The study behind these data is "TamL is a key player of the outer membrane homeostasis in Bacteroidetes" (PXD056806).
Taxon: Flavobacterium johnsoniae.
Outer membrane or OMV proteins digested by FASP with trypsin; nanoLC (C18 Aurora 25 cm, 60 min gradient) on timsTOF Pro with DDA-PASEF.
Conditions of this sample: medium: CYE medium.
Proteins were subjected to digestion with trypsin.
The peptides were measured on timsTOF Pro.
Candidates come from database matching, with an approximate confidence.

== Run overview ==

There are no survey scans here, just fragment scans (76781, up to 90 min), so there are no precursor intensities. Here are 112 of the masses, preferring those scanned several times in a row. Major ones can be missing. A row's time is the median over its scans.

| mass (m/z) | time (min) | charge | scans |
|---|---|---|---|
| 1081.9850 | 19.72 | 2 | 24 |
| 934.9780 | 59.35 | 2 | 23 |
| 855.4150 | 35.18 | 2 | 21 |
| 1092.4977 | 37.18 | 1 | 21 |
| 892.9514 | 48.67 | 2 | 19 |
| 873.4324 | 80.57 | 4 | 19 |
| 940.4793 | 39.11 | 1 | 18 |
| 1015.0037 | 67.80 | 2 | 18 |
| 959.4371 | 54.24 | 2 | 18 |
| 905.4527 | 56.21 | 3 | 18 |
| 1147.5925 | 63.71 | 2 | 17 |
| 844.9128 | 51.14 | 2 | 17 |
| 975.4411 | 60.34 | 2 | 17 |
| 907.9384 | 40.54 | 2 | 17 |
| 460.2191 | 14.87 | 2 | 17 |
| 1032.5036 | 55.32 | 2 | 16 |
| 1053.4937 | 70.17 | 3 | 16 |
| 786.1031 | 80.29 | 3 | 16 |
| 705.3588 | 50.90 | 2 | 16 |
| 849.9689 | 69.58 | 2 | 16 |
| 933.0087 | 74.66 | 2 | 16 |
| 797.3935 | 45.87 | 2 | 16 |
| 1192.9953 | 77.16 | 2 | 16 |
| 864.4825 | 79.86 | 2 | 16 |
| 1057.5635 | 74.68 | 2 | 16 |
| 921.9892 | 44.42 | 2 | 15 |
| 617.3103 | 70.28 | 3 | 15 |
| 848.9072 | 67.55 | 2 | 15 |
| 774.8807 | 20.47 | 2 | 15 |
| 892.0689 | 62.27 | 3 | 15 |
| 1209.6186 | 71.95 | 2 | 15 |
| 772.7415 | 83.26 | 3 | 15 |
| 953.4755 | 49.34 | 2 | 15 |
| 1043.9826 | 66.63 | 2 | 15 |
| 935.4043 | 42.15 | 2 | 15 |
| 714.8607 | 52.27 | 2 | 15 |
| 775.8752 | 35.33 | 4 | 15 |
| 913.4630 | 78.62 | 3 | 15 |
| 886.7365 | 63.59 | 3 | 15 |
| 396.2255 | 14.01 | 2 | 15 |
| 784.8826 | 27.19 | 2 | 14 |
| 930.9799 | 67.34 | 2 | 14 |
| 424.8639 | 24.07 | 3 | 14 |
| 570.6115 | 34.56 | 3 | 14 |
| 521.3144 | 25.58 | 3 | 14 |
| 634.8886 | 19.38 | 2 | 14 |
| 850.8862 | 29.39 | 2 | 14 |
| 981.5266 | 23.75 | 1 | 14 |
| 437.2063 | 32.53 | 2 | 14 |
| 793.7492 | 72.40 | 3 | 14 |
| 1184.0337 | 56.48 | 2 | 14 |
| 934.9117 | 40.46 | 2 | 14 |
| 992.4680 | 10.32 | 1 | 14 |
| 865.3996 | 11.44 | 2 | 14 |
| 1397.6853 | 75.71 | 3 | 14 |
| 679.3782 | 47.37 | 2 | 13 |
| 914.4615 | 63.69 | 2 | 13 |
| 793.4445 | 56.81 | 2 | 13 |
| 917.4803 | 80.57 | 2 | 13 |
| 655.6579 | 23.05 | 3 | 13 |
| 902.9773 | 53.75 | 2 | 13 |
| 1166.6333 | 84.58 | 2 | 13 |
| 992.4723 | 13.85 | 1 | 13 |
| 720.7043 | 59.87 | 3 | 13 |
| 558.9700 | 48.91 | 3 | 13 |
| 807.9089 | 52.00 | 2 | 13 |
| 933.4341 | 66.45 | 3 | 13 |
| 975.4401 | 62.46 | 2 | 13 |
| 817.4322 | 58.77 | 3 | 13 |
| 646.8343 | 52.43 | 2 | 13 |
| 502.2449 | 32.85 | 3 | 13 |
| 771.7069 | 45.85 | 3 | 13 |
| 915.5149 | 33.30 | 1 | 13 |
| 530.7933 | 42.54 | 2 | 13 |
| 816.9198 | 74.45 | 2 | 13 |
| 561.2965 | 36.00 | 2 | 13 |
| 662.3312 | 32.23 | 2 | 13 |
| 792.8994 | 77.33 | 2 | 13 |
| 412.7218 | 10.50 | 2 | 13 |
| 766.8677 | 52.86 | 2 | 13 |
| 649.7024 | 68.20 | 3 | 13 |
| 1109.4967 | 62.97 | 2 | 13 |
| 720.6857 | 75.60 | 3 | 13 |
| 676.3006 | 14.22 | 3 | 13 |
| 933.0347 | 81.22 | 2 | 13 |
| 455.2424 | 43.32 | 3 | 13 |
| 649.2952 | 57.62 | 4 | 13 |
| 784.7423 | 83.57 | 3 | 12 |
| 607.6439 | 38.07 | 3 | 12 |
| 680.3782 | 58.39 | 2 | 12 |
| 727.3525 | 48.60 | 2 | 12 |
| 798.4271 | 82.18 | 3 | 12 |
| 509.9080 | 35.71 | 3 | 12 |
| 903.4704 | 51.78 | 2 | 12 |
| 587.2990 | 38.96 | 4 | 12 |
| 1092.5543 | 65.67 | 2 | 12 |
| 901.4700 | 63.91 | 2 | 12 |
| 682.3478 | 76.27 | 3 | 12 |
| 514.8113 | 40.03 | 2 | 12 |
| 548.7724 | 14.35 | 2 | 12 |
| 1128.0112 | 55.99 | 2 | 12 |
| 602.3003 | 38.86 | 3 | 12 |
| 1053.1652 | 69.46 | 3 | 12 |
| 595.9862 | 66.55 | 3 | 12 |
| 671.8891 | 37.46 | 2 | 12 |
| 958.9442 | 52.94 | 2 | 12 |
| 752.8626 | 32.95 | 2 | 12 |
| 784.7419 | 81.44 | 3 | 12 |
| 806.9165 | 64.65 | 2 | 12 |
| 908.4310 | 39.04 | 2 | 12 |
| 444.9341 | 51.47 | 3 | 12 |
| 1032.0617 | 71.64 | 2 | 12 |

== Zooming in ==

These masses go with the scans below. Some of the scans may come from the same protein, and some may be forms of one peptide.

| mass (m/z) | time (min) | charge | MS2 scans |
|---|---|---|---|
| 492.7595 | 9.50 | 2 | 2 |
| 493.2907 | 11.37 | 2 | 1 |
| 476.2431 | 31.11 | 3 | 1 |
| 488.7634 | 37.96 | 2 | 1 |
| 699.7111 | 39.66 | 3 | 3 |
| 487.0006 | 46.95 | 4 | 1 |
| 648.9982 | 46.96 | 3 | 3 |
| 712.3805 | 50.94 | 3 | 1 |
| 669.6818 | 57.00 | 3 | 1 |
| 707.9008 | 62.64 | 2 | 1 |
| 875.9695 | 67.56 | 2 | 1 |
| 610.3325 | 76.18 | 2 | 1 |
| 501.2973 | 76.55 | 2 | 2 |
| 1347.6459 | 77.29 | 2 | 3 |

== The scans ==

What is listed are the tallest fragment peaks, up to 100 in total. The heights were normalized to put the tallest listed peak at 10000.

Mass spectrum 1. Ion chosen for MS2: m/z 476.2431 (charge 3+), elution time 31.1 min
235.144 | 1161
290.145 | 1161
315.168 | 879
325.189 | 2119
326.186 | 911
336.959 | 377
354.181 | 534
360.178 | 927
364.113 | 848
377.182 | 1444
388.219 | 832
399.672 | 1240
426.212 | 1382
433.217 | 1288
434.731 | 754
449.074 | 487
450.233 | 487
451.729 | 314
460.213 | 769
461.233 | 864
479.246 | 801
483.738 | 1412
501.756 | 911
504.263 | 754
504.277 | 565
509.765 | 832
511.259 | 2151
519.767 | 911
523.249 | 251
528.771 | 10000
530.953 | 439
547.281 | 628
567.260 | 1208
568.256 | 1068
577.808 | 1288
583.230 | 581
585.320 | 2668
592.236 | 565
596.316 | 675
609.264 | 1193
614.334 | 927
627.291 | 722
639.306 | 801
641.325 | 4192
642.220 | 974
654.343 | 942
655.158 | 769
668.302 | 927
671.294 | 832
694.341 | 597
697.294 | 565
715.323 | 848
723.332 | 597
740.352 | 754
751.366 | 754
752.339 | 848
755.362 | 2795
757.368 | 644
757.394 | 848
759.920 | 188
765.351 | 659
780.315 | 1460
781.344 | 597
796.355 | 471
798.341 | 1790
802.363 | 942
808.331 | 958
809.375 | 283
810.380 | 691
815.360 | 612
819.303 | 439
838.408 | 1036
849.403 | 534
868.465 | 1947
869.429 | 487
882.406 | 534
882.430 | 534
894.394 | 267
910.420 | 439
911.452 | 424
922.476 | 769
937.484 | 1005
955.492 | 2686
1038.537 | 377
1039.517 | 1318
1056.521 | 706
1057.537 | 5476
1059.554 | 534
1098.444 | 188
Peak assignments:
mz,ion
504.263,y(4)
641.325,y(5) +H
755.362,y(6) +N
868.465,y(7) +L
434.731,y(7) 2+
955.492,y(8) +S
1056.521,y(9) +T
528.771,y(9) 2+
585.320,y(10) 2+ +I
426.212,y(7)-NH3 2+
937.484,y(8)-H2O
1038.537,y(9)-H2O
1039.517,y(9)-NH3
519.767,y(9)-H2O 2+
654.343,b(7)-H2O
315.168,int(SLN)
Putative IDs:
  EGAITSLNHDEIK (99%)
Protein: Hypothetical lipoprotein (Fjoh_1393, A5FK44)

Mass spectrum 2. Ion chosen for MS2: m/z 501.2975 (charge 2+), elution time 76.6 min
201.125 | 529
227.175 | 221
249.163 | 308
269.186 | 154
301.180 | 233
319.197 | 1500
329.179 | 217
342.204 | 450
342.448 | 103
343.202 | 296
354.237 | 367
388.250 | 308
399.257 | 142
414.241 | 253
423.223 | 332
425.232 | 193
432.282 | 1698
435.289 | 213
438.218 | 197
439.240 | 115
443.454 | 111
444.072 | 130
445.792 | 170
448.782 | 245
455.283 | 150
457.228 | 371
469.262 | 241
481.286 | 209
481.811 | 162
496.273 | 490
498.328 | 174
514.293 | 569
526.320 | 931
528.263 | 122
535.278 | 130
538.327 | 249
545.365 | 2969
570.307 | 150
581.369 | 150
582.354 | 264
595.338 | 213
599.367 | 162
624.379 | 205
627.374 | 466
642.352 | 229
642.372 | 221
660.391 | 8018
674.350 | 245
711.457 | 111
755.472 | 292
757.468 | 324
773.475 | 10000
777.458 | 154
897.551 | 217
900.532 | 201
Peak assignments:
mz,ion
319.197,y(3) +ATK
432.282,y(4) +L
545.365,y(5) +I
660.391,y(6) +D
773.475,y(7) +L
342.204,b(3) +DIL
457.228,b(4) +D
570.307,b(5) +I
755.472,y(7)-H2O
201.125,a(2)
227.175,int(IL)
399.257,int(ILAT)
455.283,int(ILDI)
Putative IDs:
  DILDILATK (99%)
Protein: CubicO group peptidase, beta-lactamase class C family (SAMN05444388_102346, A0A1M5J2I6)

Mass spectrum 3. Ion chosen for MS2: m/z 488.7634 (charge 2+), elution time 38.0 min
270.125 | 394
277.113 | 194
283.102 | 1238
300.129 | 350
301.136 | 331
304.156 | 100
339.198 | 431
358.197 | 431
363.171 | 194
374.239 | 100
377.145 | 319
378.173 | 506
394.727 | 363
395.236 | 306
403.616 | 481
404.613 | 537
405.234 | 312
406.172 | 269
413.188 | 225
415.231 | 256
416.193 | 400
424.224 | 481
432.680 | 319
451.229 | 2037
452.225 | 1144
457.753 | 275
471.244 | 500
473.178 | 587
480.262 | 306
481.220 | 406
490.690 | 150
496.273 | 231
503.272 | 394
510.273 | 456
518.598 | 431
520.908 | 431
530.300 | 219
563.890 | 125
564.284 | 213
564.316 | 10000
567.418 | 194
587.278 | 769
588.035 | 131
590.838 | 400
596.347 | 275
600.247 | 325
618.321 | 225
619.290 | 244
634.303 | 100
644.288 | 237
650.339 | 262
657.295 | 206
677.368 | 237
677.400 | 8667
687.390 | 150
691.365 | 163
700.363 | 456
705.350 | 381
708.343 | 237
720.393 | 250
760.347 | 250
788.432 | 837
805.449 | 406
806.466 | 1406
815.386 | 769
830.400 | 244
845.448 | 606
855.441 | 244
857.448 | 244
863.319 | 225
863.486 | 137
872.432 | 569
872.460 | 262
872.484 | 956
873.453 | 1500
Peak assignments:
mz,ion
304.156,y(2) +ER
451.229,y(3) +F
564.316,y(4) +I
677.400,y(5) +I
339.198,y(5) 2+
805.449,y(6) +Q
300.129,b(3) +NGQ
788.432,y(6)-NH3
394.727,y(6)-NH3 2+
845.448,y(7)-NH3
283.102,b(3)-NH3
Putative IDs:
  NGQIIFER (99%)
Protein: CubicO group peptidase, beta-lactamase class C family (SAMN05444388_102346, A0A1M5J2I6)

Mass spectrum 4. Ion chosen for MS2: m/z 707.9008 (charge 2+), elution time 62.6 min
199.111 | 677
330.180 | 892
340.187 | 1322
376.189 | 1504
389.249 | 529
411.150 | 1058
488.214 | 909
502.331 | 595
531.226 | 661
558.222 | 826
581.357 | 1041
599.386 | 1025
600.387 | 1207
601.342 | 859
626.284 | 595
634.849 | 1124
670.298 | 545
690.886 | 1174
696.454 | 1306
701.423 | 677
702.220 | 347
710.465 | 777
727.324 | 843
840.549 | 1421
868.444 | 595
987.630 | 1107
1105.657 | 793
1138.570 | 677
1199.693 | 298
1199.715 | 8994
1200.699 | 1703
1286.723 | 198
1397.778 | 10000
Peak assignments:
mz,ion
502.331,y(4)
599.386,y(5) +P
840.549,y(7) +LK
987.630,y(8) +F
1199.693,y(10) +PD
1286.723,y(11) +S
634.849,b(11) 2+
581.357,y(5)-H2O
411.150,b(4)-NH3
558.222,b(5)-NH3
1138.570,b(10)-NH3
340.187,int(PEL)
376.189,int(DFL)
Putative IDs:
  QSPDFLKPELLK (99%)
Protein: CubicO group peptidase, beta-lactamase class C family (SAMN05444388_102346, A0A1M5J2I6)

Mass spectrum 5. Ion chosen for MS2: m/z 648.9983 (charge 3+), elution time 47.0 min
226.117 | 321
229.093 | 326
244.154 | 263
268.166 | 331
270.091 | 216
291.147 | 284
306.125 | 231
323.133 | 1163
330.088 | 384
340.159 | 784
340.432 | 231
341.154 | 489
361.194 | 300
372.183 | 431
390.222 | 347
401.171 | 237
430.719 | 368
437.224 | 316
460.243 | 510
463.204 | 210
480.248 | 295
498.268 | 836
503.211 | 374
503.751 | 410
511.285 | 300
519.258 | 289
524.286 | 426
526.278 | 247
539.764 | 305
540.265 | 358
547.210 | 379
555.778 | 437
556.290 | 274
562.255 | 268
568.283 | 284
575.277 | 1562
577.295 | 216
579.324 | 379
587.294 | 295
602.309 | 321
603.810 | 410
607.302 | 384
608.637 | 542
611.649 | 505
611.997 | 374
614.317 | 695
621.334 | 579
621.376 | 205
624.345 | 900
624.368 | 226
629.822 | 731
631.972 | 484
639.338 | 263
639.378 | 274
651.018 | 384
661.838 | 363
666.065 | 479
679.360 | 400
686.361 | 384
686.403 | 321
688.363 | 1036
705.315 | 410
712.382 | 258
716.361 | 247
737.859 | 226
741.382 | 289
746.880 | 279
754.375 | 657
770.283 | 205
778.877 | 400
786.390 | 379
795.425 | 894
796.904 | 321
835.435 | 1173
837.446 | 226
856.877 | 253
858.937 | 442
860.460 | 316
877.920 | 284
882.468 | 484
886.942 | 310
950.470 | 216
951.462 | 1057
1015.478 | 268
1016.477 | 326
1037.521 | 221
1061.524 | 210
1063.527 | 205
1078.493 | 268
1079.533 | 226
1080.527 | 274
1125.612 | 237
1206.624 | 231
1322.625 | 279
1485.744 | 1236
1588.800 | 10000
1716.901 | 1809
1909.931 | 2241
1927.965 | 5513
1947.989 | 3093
Peak assignments:
mz,ion
460.243,y(4)
575.277,y(5) +D
688.363,y(6) +L
835.435,y(7) +F
950.470,y(8) +D
539.764,y(9) 2+ +Q
1206.624,y(10) +K
603.810,y(10) 2+
1588.800,y(14)
1716.901,y(15) +K
858.937,y(15) 2+
229.093,b(2) +NN
624.345,b(6)
498.268,b(9) 2+ +DKQ
555.778,b(10) 2+ +D
1485.744,b(13) +FLD
778.877,b(14) 2+ +A
372.183,y(3)-NH3
737.859,y(13)-NH3 2+
786.390,y(14)-NH3 2+
340.159,b(3)-NH3
268.166,int(PAV)
401.171,int(DAVD)
511.285,int(PAVDK)
519.258,int(KQDF)
540.265,y(9) 2+ isotope
Putative IDs:
  NNKPAVDKQDFLDAVDR (99%)
Protein: ATP-dependent zinc metalloprotease FtsH (ftsH, A5FGN4)

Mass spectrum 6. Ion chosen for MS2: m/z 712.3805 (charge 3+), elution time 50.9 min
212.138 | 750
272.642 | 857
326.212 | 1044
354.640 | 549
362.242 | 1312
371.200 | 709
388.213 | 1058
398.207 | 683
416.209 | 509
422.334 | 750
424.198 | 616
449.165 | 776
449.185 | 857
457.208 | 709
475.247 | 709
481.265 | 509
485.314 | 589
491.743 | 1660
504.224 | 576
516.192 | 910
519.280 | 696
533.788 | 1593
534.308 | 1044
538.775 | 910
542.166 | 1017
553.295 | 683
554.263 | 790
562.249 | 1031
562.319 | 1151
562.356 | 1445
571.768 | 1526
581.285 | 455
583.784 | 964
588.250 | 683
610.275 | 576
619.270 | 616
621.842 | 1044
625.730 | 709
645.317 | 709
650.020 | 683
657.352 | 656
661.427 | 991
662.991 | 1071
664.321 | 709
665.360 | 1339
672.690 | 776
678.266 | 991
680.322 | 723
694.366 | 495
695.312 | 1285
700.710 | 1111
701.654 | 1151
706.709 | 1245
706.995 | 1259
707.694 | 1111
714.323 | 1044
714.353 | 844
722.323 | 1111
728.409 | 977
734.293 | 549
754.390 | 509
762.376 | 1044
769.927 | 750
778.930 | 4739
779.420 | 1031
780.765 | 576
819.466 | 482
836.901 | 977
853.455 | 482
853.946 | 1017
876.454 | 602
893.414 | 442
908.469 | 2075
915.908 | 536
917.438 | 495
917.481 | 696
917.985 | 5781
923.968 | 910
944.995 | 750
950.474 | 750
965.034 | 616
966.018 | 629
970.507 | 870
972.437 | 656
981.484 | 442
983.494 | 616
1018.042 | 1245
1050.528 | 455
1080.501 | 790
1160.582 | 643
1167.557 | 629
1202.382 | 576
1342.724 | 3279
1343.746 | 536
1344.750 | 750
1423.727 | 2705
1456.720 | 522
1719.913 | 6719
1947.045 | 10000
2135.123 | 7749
Peak assignments:
mz,ion
362.242,y(3) +SKK
562.356,y(5) +SL
661.427,y(6) +V
534.308,y(9) 2+ +KDY
1342.724,y(12) +TSS
728.409,y(13) 2+ +I
778.930,y(14) 2+ +T
1719.913,y(15) +Y
917.481,y(16) 2+ +N
1947.045,y(17) +L
416.209,b(4)
680.322,b(6) +YT
981.484,b(9) +ITS
769.927,y(14)-H2O 2+
908.469,y(16)-H2O 2+
965.034,y(17)-H2O 2+
398.207,b(4)-H2O
562.249,b(5)-NH3
876.454,b(8)-H2O
1050.528,b(10)-H2O
1456.720,b(13)-H2O
706.709,precursor-NH3 3+
2135.123,precursor
Putative IDs:
  TSLNYTITSSKDYVSLSKK (99%)
Protein: Hypothetical lipoprotein (Fjoh_1393, A5FK44)

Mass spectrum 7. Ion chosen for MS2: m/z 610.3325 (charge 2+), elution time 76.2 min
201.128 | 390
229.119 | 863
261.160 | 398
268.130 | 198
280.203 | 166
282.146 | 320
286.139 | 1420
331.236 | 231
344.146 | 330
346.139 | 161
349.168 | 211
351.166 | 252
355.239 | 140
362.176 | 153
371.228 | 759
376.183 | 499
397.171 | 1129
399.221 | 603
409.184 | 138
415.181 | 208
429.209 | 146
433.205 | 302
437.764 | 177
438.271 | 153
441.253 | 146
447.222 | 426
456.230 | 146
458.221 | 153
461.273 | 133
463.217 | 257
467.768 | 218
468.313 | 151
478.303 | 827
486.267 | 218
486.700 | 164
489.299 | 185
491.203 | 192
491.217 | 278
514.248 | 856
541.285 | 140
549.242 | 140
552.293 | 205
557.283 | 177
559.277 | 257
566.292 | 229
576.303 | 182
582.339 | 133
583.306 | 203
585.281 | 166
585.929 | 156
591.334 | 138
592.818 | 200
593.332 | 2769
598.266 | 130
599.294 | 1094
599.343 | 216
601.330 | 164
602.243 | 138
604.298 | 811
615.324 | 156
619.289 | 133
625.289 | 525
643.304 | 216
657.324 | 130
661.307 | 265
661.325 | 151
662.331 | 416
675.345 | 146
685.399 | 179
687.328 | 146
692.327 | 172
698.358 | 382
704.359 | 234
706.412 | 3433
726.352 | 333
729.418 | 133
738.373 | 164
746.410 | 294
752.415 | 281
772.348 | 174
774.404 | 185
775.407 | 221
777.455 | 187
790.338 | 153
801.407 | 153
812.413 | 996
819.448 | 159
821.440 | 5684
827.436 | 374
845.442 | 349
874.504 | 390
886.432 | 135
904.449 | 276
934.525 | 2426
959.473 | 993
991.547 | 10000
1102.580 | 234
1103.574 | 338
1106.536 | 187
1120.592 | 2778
Peak assignments:
mz,ion
331.236,y(3) +LAK
478.303,y(4) +F
593.332,y(5) +D
706.412,y(6) +L
821.440,y(7) +D
934.525,y(8) +L
467.768,y(8) 2+
991.547,y(9) +G
1120.592,y(10) +E
229.119,b(2) +VE
286.139,b(3) +G
399.221,b(4) +L
514.248,b(5) +D
461.273,y(4)-NH3
576.303,y(5)-NH3
1102.580,y(10)-H2O
1103.574,y(10)-NH3
552.293,y(10)-NH3 2+
268.130,b(3)-H2O
371.228,a(4)
601.330,precursor-H2O 2+
344.146,int(DLD)
415.181,int(EGLD)
447.222,int(DFLA)
491.217,int(DLDF)
Putative IDs:
  VEGLDLDFLAK (99%)
Protein: ATP-dependent zinc metalloprotease FtsH (ftsH, A5FGN4)
Likely also present: LFFNVGGFYR, charge 2, m/z 610.32; its peaks: b(2) 261.160, y(5) 599.294, y(6) 698.358, y(8) 959.473, y(9) 1106.536

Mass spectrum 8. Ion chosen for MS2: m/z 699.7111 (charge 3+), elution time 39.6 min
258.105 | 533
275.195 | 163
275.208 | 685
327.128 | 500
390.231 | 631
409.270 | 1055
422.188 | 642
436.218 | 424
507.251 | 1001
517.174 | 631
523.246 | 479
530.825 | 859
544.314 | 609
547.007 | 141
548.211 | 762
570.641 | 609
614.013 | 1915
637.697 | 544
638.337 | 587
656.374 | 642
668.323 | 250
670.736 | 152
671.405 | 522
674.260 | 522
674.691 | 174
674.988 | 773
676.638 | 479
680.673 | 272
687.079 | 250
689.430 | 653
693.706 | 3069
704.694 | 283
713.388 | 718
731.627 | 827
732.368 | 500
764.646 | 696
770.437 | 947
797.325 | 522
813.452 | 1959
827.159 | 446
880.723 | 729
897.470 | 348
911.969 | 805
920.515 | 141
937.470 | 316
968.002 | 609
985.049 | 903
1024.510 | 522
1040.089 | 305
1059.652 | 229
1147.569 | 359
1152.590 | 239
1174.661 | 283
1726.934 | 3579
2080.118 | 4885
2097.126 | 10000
Against scan 1, the neutral mass is about 670.40 Da heavier. Shifted by that mass, divided by the ion's charge: scan 1's y(4) to 1174.661 (y(10) here), y(9) to 1726.934 (y(15) here), y(10) 2+ to 920.515 (y(16) 2+ here).
Peak assignments:
mz,ion
275.208,y(2) +KK
390.231,y(3) +D
689.430,y(6) +VTV
1059.652,y(9) +EIK
1174.661,y(10) +D
656.374,y(11) 2+ +H
713.388,y(12) 2+ +N
813.452,y(14) 2+ +SL
1726.934,y(15) +T
920.515,y(16) 2+ +I
614.013,y(16) 3+
258.105,b(3) +EGA
911.969,b(17) 2+
671.405,y(6)-H2O
693.706,precursor-H2O 3+
2097.126,precursor
Putative IDs:
  EGAITSLNHDEIKVTVDKK (99%)
Protein: Hypothetical lipoprotein (Fjoh_1393, A5FK44)

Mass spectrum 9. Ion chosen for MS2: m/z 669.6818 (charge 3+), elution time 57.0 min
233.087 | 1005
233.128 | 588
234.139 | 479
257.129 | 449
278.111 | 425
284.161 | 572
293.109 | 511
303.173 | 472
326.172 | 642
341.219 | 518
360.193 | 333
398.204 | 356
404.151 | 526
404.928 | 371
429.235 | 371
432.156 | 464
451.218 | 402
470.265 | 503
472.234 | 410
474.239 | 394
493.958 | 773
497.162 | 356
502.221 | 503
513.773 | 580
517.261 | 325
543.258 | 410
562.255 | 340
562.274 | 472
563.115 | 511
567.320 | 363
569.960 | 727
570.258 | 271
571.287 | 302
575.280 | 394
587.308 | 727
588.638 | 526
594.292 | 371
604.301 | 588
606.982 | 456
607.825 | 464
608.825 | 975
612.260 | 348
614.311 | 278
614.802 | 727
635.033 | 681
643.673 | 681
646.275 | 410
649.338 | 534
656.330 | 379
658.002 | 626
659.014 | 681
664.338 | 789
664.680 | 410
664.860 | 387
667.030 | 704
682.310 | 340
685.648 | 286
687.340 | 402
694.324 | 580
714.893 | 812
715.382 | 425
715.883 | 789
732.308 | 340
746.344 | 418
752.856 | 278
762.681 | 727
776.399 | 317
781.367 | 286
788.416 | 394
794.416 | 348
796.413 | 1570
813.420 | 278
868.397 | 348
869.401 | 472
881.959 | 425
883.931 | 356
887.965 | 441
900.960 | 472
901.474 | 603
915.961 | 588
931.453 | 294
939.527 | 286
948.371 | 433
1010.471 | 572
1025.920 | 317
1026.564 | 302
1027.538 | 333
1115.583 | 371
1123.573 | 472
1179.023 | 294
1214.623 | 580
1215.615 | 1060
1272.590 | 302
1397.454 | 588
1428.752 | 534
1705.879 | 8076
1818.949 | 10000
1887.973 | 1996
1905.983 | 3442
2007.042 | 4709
Against scan 6, this peptide measures about 128.10 Da lighter. Moved by the same mass, divided by the ion's charge: scan 6's y(9) 2+ to 470.265 (y(8) 2+ here), y(12) to 1214.623 (y(11) here), y(14) 2+ to 714.893 (y(13) 2+ here), y(17) to 1818.949 (y(16) here).
Peak assignments:
mz,ion
939.527,y(8)
470.265,y(8) 2+
1026.564,y(9) +S
513.773,y(9) 2+
1214.623,y(11) +TS
607.825,y(11) 2+
1428.752,y(13) +TI
714.893,y(13) 2+
796.413,y(14) 2+ +Y
1705.879,y(15) +N
1818.949,y(16) +L
1905.983,y(17) +S
656.330,b(12) 2+
900.960,y(16)-H2O 2+
901.474,y(16)-NH3 2+
1887.973,y(17)-H2O
284.161,b(3)-H2O
398.204,b(4)-H2O
562.255,b(5)-NH3
776.399,b(7)-NH3
2007.042,precursor
Putative IDs:
  TSLNYTITSSKDYVSLSK (99%)
Protein: Hypothetical lipoprotein (Fjoh_1393, A5FK44)

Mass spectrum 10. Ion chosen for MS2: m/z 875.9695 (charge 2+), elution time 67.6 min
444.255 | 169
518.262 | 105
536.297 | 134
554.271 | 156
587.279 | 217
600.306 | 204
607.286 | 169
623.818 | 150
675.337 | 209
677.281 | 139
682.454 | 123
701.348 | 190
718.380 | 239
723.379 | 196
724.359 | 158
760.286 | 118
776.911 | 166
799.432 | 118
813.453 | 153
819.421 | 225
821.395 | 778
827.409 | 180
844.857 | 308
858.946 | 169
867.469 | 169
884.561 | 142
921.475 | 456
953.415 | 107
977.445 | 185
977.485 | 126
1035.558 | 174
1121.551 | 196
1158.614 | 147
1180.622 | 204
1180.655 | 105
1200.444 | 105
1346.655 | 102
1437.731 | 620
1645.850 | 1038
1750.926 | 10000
Peak assignments:
mz,ion
821.395,y(7)
1180.622,y(10) +FLV
1437.731,y(12) +EQ
819.421,y(14) 2+ +SL
718.380,b(6)
701.348,b(6)-NH3
813.453,b(7)-H2O
1750.926,precursor
Putative IDs:
  ISLEQFLVSKNESEK (90%)
Protein: Hypothetical lipoprotein (Fjoh_1393, A5FK44)

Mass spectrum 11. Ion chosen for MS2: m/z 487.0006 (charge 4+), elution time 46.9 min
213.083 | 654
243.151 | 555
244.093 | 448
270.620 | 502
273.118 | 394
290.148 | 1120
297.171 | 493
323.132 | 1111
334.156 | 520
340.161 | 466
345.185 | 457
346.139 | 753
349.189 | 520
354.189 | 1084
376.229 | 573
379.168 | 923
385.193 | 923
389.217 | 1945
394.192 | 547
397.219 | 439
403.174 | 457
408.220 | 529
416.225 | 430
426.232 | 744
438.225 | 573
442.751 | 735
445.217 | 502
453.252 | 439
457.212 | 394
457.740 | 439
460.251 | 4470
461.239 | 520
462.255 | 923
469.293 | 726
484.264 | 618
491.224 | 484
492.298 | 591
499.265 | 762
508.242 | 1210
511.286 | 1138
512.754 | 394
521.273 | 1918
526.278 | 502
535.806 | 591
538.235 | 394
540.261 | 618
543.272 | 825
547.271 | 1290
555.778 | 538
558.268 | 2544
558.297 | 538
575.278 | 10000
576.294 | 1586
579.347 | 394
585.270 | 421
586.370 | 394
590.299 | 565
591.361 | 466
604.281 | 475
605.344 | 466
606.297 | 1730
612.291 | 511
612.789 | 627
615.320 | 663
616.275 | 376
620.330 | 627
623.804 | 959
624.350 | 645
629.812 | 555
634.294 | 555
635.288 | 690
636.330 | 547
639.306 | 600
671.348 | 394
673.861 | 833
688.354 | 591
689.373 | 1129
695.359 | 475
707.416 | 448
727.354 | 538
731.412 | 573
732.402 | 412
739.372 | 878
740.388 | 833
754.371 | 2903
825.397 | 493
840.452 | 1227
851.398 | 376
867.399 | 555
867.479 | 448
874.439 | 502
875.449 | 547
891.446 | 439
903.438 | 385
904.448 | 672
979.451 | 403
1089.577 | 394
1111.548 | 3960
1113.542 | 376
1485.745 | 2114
Same neutral mass as scan 5, in a different charge state and at about the same time. The peaks in common include scan 5's b(6), b(10) 2+, b(13), y(4), y(5) and y(6).
Peak assignments:
mz,ion
290.148,y(2) +DR
389.217,y(3) +V
460.251,y(4) +A
575.278,y(5) +D
688.354,y(6) +L
624.350,b(6)
739.372,b(7) +D
867.479,b(8) +K
555.778,b(10) 2+ +QD
1485.745,b(13) +FLD
273.118,y(2)-NH3
671.348,y(6)-NH3
340.161,b(3)-NH3
508.242,b(5)-NH3
547.271,b(10)-NH3 2+
511.286,int(PAVDK)
Putative IDs:
  NNKPAVDKQDFLDAVDR (99%)
Protein: ATP-dependent zinc metalloprotease FtsH (ftsH, A5FGN4)

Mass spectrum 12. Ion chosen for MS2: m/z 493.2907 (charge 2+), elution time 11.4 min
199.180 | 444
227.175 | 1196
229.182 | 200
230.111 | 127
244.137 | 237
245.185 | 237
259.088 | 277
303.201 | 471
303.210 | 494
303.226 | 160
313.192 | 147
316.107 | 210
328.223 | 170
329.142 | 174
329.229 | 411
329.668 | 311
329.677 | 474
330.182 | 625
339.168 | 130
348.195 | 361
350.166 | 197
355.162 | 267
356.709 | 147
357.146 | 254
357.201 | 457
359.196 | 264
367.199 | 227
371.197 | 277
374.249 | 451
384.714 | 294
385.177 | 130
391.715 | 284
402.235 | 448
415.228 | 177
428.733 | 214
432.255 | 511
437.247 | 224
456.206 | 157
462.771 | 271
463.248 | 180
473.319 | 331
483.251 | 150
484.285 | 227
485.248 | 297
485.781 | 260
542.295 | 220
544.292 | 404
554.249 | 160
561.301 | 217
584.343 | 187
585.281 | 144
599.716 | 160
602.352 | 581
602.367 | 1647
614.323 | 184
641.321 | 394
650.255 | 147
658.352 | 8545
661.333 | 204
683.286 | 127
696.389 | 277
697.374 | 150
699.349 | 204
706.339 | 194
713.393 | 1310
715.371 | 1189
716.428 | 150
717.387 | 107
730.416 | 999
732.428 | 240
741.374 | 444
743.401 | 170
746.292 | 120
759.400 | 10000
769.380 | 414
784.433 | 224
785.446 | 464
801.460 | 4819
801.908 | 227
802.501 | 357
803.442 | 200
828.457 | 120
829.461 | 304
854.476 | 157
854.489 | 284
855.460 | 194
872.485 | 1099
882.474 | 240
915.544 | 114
Peak assignments:
mz,ion
303.210,y(2) +KR
432.255,y(3) +E
561.301,y(4) +E
658.352,y(5) +P
329.677,y(5) 2+
759.400,y(6) +T
872.485,y(7) +I
227.175,b(2) +II
328.223,b(3) +T
415.228,y(3)-NH3
641.321,y(5)-NH3
371.197,y(6)-H2O 2+
854.476,y(7)-H2O
855.460,y(7)-NH3
199.180,a(2)
484.285,precursor-H2O 2+
Putative IDs:
  IITPEEKR (99%)
Protein: ATP-dependent zinc metalloprotease FtsH (ftsH, A5FGN4)

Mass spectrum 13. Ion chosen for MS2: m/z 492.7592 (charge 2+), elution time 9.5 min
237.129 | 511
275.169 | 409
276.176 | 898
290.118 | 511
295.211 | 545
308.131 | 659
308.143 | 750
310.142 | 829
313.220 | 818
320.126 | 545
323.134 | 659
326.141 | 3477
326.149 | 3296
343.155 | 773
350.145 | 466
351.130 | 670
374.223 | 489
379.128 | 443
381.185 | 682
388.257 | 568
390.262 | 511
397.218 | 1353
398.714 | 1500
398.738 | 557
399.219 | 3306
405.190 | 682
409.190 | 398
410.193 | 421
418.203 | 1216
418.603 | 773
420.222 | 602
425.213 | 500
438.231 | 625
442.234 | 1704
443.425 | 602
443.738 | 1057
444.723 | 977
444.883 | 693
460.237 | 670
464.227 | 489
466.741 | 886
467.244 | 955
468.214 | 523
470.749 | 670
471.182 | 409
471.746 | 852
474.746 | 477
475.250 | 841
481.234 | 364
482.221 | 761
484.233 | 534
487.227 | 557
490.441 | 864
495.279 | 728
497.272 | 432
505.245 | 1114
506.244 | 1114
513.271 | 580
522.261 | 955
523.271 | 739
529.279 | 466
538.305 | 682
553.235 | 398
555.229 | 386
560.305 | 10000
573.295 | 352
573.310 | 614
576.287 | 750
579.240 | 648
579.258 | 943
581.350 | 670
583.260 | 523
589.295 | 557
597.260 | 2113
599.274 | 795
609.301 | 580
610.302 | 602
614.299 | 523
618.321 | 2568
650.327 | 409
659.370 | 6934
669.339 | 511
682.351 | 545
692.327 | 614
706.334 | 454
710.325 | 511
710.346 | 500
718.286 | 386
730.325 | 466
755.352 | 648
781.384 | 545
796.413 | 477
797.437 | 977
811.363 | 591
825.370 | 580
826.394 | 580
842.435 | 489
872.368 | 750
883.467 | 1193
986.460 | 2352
Peak assignments:
mz,ion
560.305,y(5)
659.370,y(6) +V
883.467,y(8) +HS
442.234,y(8) 2+
326.149,b(3) +THS
425.213,b(4) +V
538.305,b(5) +L
308.131,b(3)-H2O
397.218,a(4)
Putative IDs:
  THSVLNDAK (45%)
  TSHVLNDAK (35%)
The peaks leave doubt about the order of one residue pair.
Protein: Uncharacterized protein (Fjoh_4746, A5FAM5), if the peptide is right

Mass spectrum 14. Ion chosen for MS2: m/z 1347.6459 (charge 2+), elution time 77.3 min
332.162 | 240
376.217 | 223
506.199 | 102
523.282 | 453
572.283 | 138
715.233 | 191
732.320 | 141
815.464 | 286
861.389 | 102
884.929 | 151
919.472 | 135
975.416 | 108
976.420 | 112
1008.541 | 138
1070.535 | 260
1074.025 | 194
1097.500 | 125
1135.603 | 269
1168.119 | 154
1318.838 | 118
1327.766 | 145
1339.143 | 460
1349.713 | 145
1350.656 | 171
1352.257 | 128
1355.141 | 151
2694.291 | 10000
Peak assignments:
mz,ion
376.217,y(4)
523.282,y(5) +F
1135.603,y(11)
732.320,b(6)
975.416,b(8) +QD
1339.143,precursor-NH3 2+
976.420,b(8) isotope
Putative IDs:
  C[Carbamidomethyl]VNMNLQDDNEILQSGNLIFAGTK (60%)
Protein: Hypothetical lipoprotein (Fjoh_1393, A5FK44), if the peptide is right

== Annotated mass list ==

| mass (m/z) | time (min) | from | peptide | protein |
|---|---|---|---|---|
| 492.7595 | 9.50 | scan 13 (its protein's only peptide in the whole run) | THSVLNDAK (only a guess) | Uncharacterized protein (A5FAM5), if the peptide is right (rests on one peptide) |
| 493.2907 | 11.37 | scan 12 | IITPEEKR | ftsH |
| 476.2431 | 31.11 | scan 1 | EGAITSLNHDEIK | Hypothetical lipoprotein (A5FK44) |
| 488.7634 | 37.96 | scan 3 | NGQIIFER | CubicO group peptidase, beta-lactamase class C family (A0A1M5J2I6) |
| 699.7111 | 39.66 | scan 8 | EGAITSLNHDEIKVTVDKK | Hypothetical lipoprotein (A5FK44) |
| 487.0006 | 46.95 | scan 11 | NNKPAVDKQDFLDAVDR | ftsH |
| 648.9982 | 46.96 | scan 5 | NNKPAVDKQDFLDAVDR | ftsH |
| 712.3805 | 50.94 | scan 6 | TSLNYTITSSKDYVSLSKK | Hypothetical lipoprotein (A5FK44) |
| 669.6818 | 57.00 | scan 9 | TSLNYTITSSKDYVSLSK | Hypothetical lipoprotein (A5FK44) |
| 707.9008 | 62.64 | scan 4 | QSPDFLKPELLK | CubicO group peptidase, beta-lactamase class C family (A0A1M5J2I6) |
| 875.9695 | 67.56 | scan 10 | ISLEQFLVSKNESEK | Hypothetical lipoprotein (A5FK44) |
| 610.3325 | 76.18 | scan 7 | VEGLDLDFLAK | ftsH |
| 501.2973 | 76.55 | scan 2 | DILDILATK | CubicO group peptidase, beta-lactamase class C family (A0A1M5J2I6) |
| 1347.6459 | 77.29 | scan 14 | C[Carbamidomethyl]VNMNLQDDNEILQSGNLIFAGTK (uncertain) | Hypothetical lipoprotein (A5FK44), if the peptide is right |

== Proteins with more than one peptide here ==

- Scans 1, 6, 8, 9 and 10: 5 peptides of Hypothetical lipoprotein (Fjoh_1393, A5FK44). These scans cover residues 59-96 and 400-414 of its 456 residues. Scan 14 may belong here too.
- Scans 2, 3 and 4: 3 peptides of CubicO group peptidase, beta-lactamase class C family (SAMN05444388_102346, A0A1M5J2I6). These scans cover residues 86-93, 189-197 and 300-311 of its 398 residues.
- Scans 5, 7, 11 and 12: 3 peptides of ATP-dependent zinc metalloprotease FtsH (ftsH, A5FGN4). These scans cover residues 382-392, 416-432 and 443-450 of its 641 residues.